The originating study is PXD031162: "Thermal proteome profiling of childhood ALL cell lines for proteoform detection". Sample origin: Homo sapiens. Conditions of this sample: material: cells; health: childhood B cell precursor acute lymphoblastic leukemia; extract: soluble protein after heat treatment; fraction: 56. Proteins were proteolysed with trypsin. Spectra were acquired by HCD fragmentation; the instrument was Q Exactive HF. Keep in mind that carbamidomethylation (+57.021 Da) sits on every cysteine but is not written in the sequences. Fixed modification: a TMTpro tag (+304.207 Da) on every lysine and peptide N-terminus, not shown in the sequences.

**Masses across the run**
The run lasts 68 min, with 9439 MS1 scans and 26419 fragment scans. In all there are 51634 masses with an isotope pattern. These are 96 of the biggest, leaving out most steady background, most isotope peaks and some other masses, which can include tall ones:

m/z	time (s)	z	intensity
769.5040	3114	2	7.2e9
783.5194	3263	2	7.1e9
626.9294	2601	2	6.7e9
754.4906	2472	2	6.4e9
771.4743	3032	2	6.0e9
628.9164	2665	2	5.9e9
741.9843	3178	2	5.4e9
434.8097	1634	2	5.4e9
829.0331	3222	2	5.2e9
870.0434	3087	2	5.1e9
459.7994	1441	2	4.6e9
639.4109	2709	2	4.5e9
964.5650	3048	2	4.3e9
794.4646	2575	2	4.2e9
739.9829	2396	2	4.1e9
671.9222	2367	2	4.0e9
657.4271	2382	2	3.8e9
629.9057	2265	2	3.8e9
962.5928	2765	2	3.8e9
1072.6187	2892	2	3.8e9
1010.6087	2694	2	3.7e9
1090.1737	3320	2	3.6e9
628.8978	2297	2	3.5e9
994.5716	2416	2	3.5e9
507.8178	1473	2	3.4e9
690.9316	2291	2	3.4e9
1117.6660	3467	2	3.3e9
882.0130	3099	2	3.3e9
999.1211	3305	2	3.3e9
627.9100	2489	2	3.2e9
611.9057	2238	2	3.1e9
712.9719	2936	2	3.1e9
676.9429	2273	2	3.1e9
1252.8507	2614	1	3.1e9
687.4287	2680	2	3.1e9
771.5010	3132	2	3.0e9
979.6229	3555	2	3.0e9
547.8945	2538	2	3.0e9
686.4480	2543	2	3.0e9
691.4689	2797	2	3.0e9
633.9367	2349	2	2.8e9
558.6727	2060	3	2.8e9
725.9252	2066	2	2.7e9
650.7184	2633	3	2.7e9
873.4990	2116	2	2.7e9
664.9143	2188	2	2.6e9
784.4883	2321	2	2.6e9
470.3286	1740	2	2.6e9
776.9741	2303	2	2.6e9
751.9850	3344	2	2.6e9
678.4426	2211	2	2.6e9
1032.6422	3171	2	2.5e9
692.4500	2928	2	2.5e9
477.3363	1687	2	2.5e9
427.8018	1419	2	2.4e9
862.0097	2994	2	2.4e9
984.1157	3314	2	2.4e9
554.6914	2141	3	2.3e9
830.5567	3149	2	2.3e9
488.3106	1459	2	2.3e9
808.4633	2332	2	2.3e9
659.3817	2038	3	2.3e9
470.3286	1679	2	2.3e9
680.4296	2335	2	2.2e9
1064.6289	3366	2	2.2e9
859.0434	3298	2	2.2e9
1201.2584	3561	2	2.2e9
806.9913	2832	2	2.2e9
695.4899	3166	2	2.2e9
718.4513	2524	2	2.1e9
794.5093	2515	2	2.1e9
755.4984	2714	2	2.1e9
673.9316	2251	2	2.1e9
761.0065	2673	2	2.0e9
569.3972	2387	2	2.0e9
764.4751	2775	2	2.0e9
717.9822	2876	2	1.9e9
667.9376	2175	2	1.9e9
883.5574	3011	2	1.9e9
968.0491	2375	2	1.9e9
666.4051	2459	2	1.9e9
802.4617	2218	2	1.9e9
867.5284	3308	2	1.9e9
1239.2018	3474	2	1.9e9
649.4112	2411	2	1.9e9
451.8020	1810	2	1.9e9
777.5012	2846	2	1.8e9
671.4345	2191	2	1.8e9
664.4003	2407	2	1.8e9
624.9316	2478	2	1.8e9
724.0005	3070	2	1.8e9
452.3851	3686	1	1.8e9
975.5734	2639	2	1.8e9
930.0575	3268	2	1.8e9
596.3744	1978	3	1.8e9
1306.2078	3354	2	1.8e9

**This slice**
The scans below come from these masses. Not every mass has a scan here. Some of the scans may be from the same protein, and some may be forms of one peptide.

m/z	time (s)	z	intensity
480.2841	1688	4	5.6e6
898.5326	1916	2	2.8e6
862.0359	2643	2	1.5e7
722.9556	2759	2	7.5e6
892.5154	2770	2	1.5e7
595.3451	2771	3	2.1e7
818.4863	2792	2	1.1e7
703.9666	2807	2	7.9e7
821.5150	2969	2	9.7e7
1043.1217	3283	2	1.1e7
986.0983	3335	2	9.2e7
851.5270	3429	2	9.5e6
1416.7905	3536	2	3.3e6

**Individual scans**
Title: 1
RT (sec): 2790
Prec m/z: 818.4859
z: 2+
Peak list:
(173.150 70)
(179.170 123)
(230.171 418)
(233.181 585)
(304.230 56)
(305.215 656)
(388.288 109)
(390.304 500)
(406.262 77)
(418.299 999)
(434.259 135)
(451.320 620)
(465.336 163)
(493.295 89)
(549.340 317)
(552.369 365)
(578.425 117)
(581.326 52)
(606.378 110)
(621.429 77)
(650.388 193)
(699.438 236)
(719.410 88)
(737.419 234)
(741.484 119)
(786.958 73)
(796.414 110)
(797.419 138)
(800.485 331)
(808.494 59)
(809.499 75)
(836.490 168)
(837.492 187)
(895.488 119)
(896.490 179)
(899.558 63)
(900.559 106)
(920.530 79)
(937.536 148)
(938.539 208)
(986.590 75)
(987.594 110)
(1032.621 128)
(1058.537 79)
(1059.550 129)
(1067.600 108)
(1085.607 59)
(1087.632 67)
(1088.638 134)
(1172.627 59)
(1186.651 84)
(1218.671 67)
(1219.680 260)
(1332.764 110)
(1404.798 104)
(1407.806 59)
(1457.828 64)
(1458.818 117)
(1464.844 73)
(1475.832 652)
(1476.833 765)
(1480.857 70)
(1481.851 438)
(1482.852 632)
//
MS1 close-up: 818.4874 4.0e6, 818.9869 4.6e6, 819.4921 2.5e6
Top hit: IMTSVTFTK
Assignment confidence: very strong, 99%
From: Protein ecdysoneless homolog (ECD, O95905)
Fragment annotation: b1+ at 418.299 | intact tag at 305.215 | y1+ at 451.320 | a1+ at 390.304 | y2+ at 552.369 | y4+ at 800.485 | b2+ at 549.340 | y3+ at 699.438 | b4+ at 737.419 | b3+ at 650.388 | b5+ at 836.490 | b6+ at 937.536 | b4-H2O+ at 719.410 | y6+ at 986.590 | y7+ at 1087.632 | y8+ at 1218.671 | y5+ at 899.558 | a5+ at 808.494

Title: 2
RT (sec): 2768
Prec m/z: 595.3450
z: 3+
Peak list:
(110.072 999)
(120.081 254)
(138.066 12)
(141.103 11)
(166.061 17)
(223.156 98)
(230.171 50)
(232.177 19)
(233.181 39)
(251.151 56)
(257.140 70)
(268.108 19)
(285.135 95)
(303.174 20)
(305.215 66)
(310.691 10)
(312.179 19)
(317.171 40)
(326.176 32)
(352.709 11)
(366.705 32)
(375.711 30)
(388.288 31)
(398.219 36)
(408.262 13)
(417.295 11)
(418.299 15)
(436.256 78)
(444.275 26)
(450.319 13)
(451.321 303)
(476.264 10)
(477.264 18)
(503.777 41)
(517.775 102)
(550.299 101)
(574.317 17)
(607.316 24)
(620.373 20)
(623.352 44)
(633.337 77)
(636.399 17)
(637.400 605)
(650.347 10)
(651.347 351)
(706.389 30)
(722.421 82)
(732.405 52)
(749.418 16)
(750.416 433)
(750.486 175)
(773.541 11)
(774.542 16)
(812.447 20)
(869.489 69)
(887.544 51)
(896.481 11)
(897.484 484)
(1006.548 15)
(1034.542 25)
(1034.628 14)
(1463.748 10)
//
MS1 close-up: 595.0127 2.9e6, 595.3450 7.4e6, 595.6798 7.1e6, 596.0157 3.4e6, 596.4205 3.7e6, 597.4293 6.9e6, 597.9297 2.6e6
Top hit: MNTVFHIWK
Assignment confidence: very strong, 99%
From: Protein NipSnap homolog 3A (NIPSNAP3A, Q9UFN0)
Fragment annotation: H immonium at 110.072 | y2+ at 637.400 | b5+ at 897.484 | b4+ at 750.416 | b3+ at 651.347 | y1+ at 451.321 | F immonium at 120.081 | y3+ at 750.486 | b6++ at 517.775 | b2+ at 550.299 | HI-CO internal at 223.156 | FH internal at 285.135 | a4+ at 722.421 | b1+ at 436.256 | b3-H2O+ at 633.337 | FH-CO internal at 257.140 | a5+ at 869.489 | intact tag at 305.215 | HI internal at 251.151 | b4-H2O+ at 732.405 | y4+ at 887.544 | a3+ at 623.352 | FHI internal at 398.219 | y4++ at 444.275 | b6+ at 1034.542 | y2-NH3+ at 620.373 | b7++ at 574.317 | a6+ at 1006.548 | a1+ at 408.262 | y2-NH3++ at 310.691

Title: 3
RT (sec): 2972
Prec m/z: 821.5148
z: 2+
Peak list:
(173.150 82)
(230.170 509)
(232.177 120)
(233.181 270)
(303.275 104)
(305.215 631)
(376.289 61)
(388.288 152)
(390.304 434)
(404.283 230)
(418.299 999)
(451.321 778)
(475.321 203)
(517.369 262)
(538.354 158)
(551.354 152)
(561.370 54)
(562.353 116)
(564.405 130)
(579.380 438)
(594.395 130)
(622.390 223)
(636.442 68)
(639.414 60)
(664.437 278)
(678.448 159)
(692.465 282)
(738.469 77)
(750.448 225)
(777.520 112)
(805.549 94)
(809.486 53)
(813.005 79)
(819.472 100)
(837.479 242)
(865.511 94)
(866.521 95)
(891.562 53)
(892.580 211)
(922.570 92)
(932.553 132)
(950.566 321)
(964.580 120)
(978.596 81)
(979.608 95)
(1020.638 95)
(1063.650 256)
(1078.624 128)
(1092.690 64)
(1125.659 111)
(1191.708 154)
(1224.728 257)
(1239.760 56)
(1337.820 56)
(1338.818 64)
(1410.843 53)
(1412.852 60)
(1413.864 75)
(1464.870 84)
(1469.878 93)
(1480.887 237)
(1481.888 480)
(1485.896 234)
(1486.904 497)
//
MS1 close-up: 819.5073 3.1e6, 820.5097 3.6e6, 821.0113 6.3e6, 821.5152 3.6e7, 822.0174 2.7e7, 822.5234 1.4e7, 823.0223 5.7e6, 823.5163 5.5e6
Top hit: IGFQSLIQK
Assignment confidence: very strong, 99%
From: Myotubularin-related protein 12 (MTMR12, Q9C0I1)
Fragment annotation: b1+ at 418.299 | y1+ at 451.321 | intact tag at 305.215 | y2+ at 579.380 | a1+ at 390.304 | b6+ at 950.566 | y3+ at 692.465 | y8+ at 1224.728 | b7+ at 1063.650 | b5+ at 837.479 | b4+ at 750.448 | b3+ at 622.390 | y5+ at 892.580 | b2+ at 475.321 | b8+ at 1191.708 | b6-H2O+ at 932.553 | a3+ at 594.395 | y2-NH3+ at 562.353 | b5-H2O+ at 819.472 | y6+ at 1020.638 | y4+ at 805.549 | a6+ at 922.570 | prec-NH3++ at 813.005 | y2-H2O+ at 561.370 | a5+ at 809.486
Likely also present: LVFSNVNLK (2+, m/z 821.51): b2+ at 517.369 | y2+ at 564.405 | b3+ at 664.437 | y3+ at 678.448 | y4+ at 777.520 | b5+ at 865.511 | y5+ at 891.562 | b6+ at 964.580 | y6+ at 978.596 | b7+ at 1078.624 | y7+ at 1125.659

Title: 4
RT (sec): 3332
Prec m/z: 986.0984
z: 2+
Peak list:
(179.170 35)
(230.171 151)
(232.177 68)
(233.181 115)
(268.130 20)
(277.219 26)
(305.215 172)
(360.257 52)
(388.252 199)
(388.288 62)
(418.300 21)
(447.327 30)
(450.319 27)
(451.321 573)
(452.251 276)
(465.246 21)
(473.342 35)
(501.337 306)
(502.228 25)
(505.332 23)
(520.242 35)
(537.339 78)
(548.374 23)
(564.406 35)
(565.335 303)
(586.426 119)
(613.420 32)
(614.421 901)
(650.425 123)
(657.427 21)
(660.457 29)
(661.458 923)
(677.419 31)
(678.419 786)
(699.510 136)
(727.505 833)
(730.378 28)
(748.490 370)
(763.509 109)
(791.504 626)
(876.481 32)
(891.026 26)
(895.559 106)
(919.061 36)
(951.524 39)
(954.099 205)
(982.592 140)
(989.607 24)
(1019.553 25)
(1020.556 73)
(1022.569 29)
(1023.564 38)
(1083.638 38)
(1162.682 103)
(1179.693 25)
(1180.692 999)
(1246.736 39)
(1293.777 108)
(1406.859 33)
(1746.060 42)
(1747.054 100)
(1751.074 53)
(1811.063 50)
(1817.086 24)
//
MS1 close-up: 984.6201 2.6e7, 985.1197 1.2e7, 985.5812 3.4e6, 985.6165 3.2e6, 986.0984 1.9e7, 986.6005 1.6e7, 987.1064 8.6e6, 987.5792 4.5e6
Top hit: M[Oxidation]LLIPTSFSPLK
Assignment confidence: very strong, 99%
From: Protein NipSnap homolog 3A (NIPSNAP3A, Q9UFN0)
Fragment annotation: y8+ at 1180.692 | y3+ at 661.458 | b3-CH4SO+ at 614.421 | b4-CH4SO+ at 727.505 | b3+ at 678.419 | b4+ at 791.504 | y1+ at 451.321 | y4+ at 748.490 | b2-CH4SO+ at 501.337 | b2+ at 565.335 | b1+ at 452.251 | prec-CH4SO++ at 954.099 | intact tag at 305.215 | y6+ at 982.592 | a3+ at 650.425 | a4+ at 763.509 | y9+ at 1293.777 | y5+ at 895.559 | y8-H2O+ at 1162.682 | a2+ at 537.339 | b9-CH4SO+ at 1246.736 | y7+ at 1083.638 | y2+ at 564.406 | PTSFS internal at 520.242 | y10+ at 1406.859 | b6+ at 989.607

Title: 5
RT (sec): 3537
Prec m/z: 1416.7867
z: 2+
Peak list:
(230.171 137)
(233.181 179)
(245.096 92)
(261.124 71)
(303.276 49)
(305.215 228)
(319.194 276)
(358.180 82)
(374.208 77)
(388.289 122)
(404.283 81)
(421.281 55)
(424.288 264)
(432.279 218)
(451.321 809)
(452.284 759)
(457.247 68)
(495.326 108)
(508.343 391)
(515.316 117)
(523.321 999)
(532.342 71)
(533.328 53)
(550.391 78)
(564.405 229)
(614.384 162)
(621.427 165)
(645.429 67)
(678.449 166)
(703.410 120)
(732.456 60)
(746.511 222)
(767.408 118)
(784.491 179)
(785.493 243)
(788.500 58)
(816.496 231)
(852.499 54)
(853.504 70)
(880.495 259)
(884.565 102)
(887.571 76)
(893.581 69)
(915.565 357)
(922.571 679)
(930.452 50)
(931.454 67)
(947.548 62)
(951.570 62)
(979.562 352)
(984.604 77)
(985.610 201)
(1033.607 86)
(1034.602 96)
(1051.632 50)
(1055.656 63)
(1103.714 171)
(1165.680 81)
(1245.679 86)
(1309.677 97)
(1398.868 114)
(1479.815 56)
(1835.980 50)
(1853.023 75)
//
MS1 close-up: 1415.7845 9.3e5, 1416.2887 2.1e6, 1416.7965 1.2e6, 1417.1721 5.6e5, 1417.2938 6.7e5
Top hit: FAPM[Oxidation]LVPYIWQN[Deamidated]QPFNLK with an M+1 precursor
Assignment confidence: weak, 40%
Also possible: FAPM[Oxidation]LVPYIWQ[Deamidated]NQPFNLK with an M+1 precursor [very weak, 25%]; FAPM[Oxidation]LVPYIWQNQ[Deamidated]PFNLK with an M+1 precursor [very weak, 15%]; FAPM[Oxidation]LVPYIWQNQPFNLK with an M+2 precursor [very weak, 10%]
A deamidated peptide is hard to tell from a heavier isotope of the unmodified one.
From: Protein ecdysoneless homolog (ECD, O95905)
Fragment annotation for the leading candidate: b2+ at 523.321 | y1+ at 451.321 | b1+ at 452.284 | y5+ at 922.571 | b6-CH4SO+ at 915.565 | b6+ at 979.562 | a1+ at 424.288 | b5+ at 880.495 | b5-CH4SO+ at 816.496 | y2+ at 564.405 | intact tag at 305.215 | y3+ at 678.449 | b4-CH4SO+ at 703.410 | b4+ at 767.408 | a2+ at 495.326 | y6-NH3+ isotope at 1034.602 | PM[Oxidation] internal at 245.096 | y6-NH3+ at 1033.607 | PM[Oxidation]L internal at 358.180 | PYI internal at 374.208 | PY internal at 261.124 | a5+ isotope at 853.504 | PM[Oxidation]LV internal at 457.247 | a6+ at 951.570 | a5+ at 852.499 | y12-NH3+ at 1835.980

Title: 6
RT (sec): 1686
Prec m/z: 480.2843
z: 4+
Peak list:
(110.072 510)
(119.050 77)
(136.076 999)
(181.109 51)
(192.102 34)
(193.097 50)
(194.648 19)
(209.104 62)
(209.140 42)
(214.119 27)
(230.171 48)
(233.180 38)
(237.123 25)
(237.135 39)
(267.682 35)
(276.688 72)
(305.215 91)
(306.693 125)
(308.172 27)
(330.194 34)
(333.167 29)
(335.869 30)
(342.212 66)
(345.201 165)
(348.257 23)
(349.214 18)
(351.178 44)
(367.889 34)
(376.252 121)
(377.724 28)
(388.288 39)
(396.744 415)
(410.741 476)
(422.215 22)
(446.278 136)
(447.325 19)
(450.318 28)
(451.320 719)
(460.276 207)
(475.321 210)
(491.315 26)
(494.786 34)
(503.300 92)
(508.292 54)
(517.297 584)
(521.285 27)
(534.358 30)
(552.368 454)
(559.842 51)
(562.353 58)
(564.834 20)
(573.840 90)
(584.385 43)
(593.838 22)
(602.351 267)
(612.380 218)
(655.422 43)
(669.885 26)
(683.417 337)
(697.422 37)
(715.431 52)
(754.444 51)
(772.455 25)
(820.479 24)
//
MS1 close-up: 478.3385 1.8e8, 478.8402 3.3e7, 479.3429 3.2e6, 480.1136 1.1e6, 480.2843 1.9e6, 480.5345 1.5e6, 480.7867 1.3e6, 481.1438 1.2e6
Top hit: AVHAHVNLGYTK
Assignment confidence: very strong, 99%
From: Protein NipSnap homolog 3A (NIPSNAP3A, Q9UFN0)
Fragment annotation: Y immonium at 136.076 | y1+ at 451.320 | b7++ at 517.297 | H immonium at 110.072 | b5++ at 410.741 | y2+ at 552.368 | b4+ at 683.417 | b9++ at 602.351 | b3+ at 612.380 | b2+ at 475.321 | b6++ at 460.276 | b7+++ at 345.201 | b3++ at 306.693 | b1+ at 376.252 | intact tag at 305.215 | b8++ at 573.840 | y2++ at 276.688 | b4++ at 342.212 | HA internal at 209.104 | b7-H2O++ at 508.292 | y3+ at 715.431 | HA-CO internal at 181.109 | y4-H2O+ at 754.444 | HVN internal at 351.178 | a3+ at 584.385 | a4+ at 655.422 | VH-CO internal at 209.140 | VH internal at 237.135 | y3-H2O+ at 697.422 | y2-H2O++ at 267.682 | y2-H2O+ at 534.358 | y4-H2O++ at 377.724 | VN internal at 214.119 | VHA internal at 308.172 | y4+ at 772.455 | b5+ at 820.479 | a1+ at 348.257 | AHVN internal at 422.215 | b9-NH3++ at 593.838 | b8-H2O++ at 564.834 | a2+ at 447.325 | y3-H2O++ at 349.214

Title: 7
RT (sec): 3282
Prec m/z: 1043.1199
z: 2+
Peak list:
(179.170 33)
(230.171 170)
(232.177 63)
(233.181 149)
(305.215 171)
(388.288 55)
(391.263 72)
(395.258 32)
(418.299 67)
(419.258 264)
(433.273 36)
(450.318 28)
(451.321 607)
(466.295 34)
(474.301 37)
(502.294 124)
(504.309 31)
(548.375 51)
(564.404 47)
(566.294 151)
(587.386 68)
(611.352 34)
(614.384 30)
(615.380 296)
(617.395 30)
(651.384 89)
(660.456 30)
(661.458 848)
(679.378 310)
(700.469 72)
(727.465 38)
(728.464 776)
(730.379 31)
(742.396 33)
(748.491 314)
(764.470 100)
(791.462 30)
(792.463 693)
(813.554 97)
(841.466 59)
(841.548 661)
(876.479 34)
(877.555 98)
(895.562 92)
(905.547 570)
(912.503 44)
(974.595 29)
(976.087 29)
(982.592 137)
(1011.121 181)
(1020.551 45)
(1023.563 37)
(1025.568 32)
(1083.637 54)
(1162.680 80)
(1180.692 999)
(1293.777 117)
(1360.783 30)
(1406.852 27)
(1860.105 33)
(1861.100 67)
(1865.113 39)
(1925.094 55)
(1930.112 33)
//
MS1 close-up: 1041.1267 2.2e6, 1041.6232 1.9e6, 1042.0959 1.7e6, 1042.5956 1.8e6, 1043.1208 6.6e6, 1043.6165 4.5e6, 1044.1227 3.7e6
Relative to scan 4, the neutral mass is about 114.04 Da heavier. The peaks in common include scan 4's y3+, y4+, y5+, y6+, y7+, y8+, y9+ and y10+. Moved by the same mass: scan 4's b1+ to 566.294 (b2+ here), b2+ to 679.378 (b3+ here), b3+ to 792.463 (b4+ here), b4+ to 905.547 (b5+ here).
Top hit: NM[Oxidation]LLIPTSFSPLK
Assignment confidence: very strong, 99%
From: Protein NipSnap homolog 3A (NIPSNAP3A, Q9UFN0)
Fragment annotation: y8+ at 1180.692 | y3+ at 661.458 | b4-CH4SO+ at 728.464 | b4+ at 792.463 | b5-CH4SO+ at 841.548 | y1+ at 451.321 | b5+ at 905.547 | y4+ at 748.491 | b3+ at 679.378 | b3-CH4SO+ at 615.380 | b1+ at 419.258 | prec-CH4SO++ at 1011.121 | intact tag at 305.215 | b2+ at 566.294 | y6+ at 982.592 | b2-CH4SO+ at 502.294 | y9+ at 1293.777 | a4+ at 764.470 | y5-H2O+ at 877.555 | y5+ at 895.562 | a3+ at 651.384 | y8-H2O+ at 1162.680 | a1+ at 391.263 | y7+ at 1083.637 | y2+ at 564.404 | b10-CH4SO+ at 1360.783 | y10+ at 1406.852

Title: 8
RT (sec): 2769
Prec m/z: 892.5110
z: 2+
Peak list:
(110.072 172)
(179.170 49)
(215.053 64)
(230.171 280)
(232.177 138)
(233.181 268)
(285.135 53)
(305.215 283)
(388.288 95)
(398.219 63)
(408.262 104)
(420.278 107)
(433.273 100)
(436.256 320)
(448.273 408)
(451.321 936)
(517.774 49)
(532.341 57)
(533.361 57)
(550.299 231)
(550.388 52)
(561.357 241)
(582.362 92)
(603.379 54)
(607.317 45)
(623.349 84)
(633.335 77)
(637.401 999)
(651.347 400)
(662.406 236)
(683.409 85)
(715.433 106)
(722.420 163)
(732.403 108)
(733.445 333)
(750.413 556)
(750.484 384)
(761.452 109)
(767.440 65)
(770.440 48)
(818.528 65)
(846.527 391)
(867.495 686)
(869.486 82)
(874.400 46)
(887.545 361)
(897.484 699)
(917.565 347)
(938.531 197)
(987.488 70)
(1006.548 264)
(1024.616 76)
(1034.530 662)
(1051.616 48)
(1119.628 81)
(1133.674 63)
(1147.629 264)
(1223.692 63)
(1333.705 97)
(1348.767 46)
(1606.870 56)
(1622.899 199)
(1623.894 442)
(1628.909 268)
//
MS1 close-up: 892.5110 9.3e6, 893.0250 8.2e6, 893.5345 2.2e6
The same neutral mass as scan 2, in a different charge state and at about the same time. Shared peaks include scan 2's b3+, b4+, b5+, b6++, y1+, y2+, y3+ and y4+.
Top hit: MNTVFHIWK
Assignment confidence: very strong, 99%
From: Protein NipSnap homolog 3A (NIPSNAP3A, Q9UFN0)
Fragment annotation: y2+ at 637.401 | y1+ at 451.321 | b5+ at 897.484 | b4+ at 750.413 | b3+ at 651.347 | y3+ at 750.484 | y4+ at 887.545 | b1+ at 436.256 | intact tag at 305.215 | b7+ at 1147.629 | b2+ at 550.299 | H immonium at 110.072 | a4+ at 722.420 | b4-H2O+ at 732.403 | a1+ at 408.262 | b8+ at 1333.705 | a3+ at 623.349 | a5+ at 869.486 | a7+ at 1119.628 | b3-H2O+ at 633.335 | FHI internal at 398.219 | y6+ at 1133.674 | FH internal at 285.135 | b6++ at 517.774 | y8+ at 1348.767

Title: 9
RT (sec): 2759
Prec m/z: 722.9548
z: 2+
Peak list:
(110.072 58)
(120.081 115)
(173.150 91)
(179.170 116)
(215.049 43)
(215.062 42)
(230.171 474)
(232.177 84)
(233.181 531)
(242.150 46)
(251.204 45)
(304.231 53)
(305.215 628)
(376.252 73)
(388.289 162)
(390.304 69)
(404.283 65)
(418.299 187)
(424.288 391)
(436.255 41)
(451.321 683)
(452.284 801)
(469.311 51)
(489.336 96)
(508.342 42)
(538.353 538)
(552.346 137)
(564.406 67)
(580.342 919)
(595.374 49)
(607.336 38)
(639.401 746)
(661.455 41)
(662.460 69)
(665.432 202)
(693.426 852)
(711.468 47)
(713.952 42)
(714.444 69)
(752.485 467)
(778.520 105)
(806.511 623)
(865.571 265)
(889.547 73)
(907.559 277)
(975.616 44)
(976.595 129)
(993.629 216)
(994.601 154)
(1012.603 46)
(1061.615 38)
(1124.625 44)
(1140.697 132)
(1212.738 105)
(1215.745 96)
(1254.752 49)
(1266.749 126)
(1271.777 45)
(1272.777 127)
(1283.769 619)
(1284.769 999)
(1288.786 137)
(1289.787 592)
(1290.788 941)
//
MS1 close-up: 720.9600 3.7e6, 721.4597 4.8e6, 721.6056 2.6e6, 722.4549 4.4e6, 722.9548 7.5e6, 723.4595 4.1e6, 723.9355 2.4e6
Top hit: FQLLTSK
Assignment confidence: very strong, 99%
From: SCL-interrupting locus protein (STIL, Q15468)
Fragment annotation: b2+ at 580.342 | b3+ at 693.426 | b1+ at 452.284 | y3+ at 639.401 | y1+ at 451.321 | intact tag at 305.215 | b4+ at 806.511 | y2+ at 538.353 | y4+ at 752.485 | a1+ at 424.288 | b5+ at 907.559 | y5+ at 865.571 | y6+ at 993.629 | a3+ at 665.432 | a2+ at 552.346 | F immonium at 120.081 | a4+ at 778.520 | b5-H2O+ at 889.547 | prec-NH3++ at 714.444 | QL internal at 242.150 | y6-H2O+ at 975.616 | prec-H2O++ at 713.952

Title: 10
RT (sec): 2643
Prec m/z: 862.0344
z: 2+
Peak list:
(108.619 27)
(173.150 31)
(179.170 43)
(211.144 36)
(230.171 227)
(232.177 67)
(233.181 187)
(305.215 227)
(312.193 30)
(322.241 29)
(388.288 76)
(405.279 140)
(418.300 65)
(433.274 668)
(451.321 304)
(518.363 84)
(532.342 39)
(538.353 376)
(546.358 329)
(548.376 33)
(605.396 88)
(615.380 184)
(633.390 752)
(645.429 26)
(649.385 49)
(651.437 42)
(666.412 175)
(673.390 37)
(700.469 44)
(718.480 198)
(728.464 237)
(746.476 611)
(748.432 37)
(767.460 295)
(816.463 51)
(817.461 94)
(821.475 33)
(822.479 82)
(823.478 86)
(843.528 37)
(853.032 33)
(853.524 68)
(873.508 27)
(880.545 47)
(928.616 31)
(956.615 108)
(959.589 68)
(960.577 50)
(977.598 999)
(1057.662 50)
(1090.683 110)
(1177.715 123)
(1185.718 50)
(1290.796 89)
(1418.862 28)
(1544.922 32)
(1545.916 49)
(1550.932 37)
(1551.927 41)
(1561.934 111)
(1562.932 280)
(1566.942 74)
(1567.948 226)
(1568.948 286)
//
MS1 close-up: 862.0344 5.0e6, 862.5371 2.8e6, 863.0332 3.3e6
Top hit: QLSLPLTQSK
Assignment confidence: very strong, 99%
From: Myotubularin-related protein 12 (MTMR12, Q9C0I1)
Fragment annotation: y6+ at 977.598 | b3+ at 633.390 | b1+ at 433.274 | b4+ at 746.476 | y2+ at 538.353 | b2+ at 546.358 | y1+ at 451.321 | y4+ at 767.460 | b4-H2O+ at 728.464 | intact tag at 305.215 | a4+ at 718.480 | b3-H2O+ at 615.380 | y3+ at 666.412 | a1+ at 405.279 | y8+ at 1177.715 | y7+ at 1090.683 | b6+ at 956.615 | y9+ at 1290.796 | a3+ at 605.396 | a2+ at 518.363 | y6-H2O+ at 959.589 | prec-NH3++ at 853.524 | b8+ at 1185.718 | b7+ at 1057.662 | y6-NH3+ at 960.577 | y3-NH3+ at 649.385 | y5+ at 880.545 | b5+ at 843.528 | LP internal at 211.144 | prec-H2O++ at 853.032 | a6+ at 928.616 | PLT internal at 312.193

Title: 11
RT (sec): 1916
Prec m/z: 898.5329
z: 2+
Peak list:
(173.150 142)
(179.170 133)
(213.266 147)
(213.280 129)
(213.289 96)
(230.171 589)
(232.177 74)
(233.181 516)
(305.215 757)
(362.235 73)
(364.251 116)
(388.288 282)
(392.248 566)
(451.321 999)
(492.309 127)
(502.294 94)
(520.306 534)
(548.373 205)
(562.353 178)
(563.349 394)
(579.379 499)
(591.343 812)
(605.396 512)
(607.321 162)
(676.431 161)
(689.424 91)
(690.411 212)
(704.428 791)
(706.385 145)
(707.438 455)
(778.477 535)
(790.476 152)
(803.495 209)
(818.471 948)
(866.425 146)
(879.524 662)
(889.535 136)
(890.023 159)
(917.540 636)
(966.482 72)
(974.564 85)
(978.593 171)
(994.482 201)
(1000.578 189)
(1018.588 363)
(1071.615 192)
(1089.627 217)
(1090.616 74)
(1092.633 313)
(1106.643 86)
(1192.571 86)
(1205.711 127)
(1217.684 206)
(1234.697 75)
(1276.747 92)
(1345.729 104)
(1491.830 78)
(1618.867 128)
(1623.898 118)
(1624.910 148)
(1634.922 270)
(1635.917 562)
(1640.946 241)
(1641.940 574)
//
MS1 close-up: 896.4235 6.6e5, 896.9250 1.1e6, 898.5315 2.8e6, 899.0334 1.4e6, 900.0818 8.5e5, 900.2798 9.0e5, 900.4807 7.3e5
Top hit: SQALNVTAQQK
Assignment confidence: very strong, 99%
From: Zinc finger protein 639 (ZNF639, Q9UID6)
Fragment annotation: y1+ at 451.321 | b5+ at 818.471 | b3+ at 591.343 | b4+ at 704.428 | intact tag at 305.215 | y5+ at 879.524 | b6+ at 917.540 | b1+ at 392.248 | y4+ at 778.477 | b2+ at 520.306 | y2+ at 579.379 | y3+ at 707.438 | a3+ at 563.349 | b7+ at 1018.588 | y7+ at 1092.633 | b8+ at 1089.627 | y3-NH3+ at 690.411 | b9+ at 1217.684 | b8-H2O+ at 1071.615 | b7-H2O+ at 1000.578 | y2-NH3+ at 562.353 | y6+ at 978.593 | a4+ at 676.431 | prec-NH3++ at 890.023 | a5+ at 790.476 | prec-H2O++ at 889.535 | a2+ at 492.309 | y8+ at 1205.711 | a1+ at 364.251 | b2-H2O+ at 502.294 | y9+ at 1276.747 | y3-H2O+ at 689.424

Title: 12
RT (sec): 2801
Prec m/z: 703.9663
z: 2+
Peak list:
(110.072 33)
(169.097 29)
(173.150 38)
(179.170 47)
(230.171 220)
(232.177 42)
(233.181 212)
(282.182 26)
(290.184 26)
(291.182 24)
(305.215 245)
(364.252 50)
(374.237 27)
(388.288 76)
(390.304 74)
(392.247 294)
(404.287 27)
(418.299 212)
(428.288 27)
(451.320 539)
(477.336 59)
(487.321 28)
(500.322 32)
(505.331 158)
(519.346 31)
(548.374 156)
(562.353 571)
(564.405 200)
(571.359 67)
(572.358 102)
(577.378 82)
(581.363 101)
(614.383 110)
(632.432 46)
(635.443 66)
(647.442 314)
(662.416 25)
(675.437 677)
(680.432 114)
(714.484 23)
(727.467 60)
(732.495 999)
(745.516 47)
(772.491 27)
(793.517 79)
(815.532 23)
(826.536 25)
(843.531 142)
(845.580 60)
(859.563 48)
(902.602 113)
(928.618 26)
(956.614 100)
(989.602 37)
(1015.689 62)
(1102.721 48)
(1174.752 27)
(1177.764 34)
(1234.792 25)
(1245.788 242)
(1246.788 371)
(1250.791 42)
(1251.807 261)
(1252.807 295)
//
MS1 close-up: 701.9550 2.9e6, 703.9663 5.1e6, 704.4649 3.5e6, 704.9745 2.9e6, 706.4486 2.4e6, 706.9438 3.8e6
Top hit: SLGLPALK
Assignment confidence: very strong, 99%
From: ADP-ribosylation factor-like protein 1 (ARL1, P40616)
Fragment annotation: y4+ at 732.495 | b4+ at 675.437 | b3+ at 562.353 | y1+ at 451.320 | a4+ at 647.442 | b1+ at 392.247 | intact tag at 305.215 | y2+ at 564.405 | b2+ at 505.331 | b6+ at 843.531 | y6+ at 902.602 | b7+ at 956.614 | y3+ at 635.443 | y7+ at 1015.689 | y5+ at 845.580 | a2+ at 477.336 | a1+ at 364.252 | PA internal at 169.097 | b2-H2O+ at 487.321 | b5+ at 772.491 | LPA internal at 282.182 | a7+ at 928.618 | y4-H2O+ at 714.484 | a6+ at 815.532

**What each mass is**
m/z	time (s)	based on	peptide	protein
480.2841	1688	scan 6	AVHAHVNLGYTK	NIPSNAP3A
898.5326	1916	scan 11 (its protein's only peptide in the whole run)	SQALNVTAQQK	ZNF639 (rests on one peptide)
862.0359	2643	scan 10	QLSLPLTQSK	MTMR12
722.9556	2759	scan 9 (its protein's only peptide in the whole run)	FQLLTSK	STIL (rests on one peptide)
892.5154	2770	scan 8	MNTVFHIWK	NIPSNAP3A
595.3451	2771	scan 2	MNTVFHIWK	NIPSNAP3A
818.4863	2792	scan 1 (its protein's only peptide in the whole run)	IMTSVTFTK	ECD (rests on one peptide)
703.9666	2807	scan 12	SLGLPALK	ARL1
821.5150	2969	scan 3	IGFQSLIQK	MTMR12
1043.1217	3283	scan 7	NM[Oxidation]LLIPTSFSPLK	NIPSNAP3A
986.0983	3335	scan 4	M[Oxidation]LLIPTSFSPLK	NIPSNAP3A
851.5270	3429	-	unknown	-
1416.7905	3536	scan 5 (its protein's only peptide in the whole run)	FAPM[Oxidation]LVPYIWQN[Deamidated]QPFNLK with an M+1 precursor (uncertain)	ECD (rests on one peptide)

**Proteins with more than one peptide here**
- Scans 1 and 5: 2 peptides of Protein ecdysoneless homolog (ECD, O95905). These scans cover residues 46-63 and 258-266 of its 644 residues.
- Scans 2, 4, 6, 7 and 8: 4 peptides of Protein NipSnap homolog 3A (NIPSNAP3A, Q9UFN0). These scans cover residues 81-89, 168-179 and 235-247 of its 247 residues.
- Scans 3 and 10: 2 peptides of Myotubularin-related protein 12 (MTMR12, Q9C0I1). These scans cover residues 417-425 and 562-571 of its 747 residues.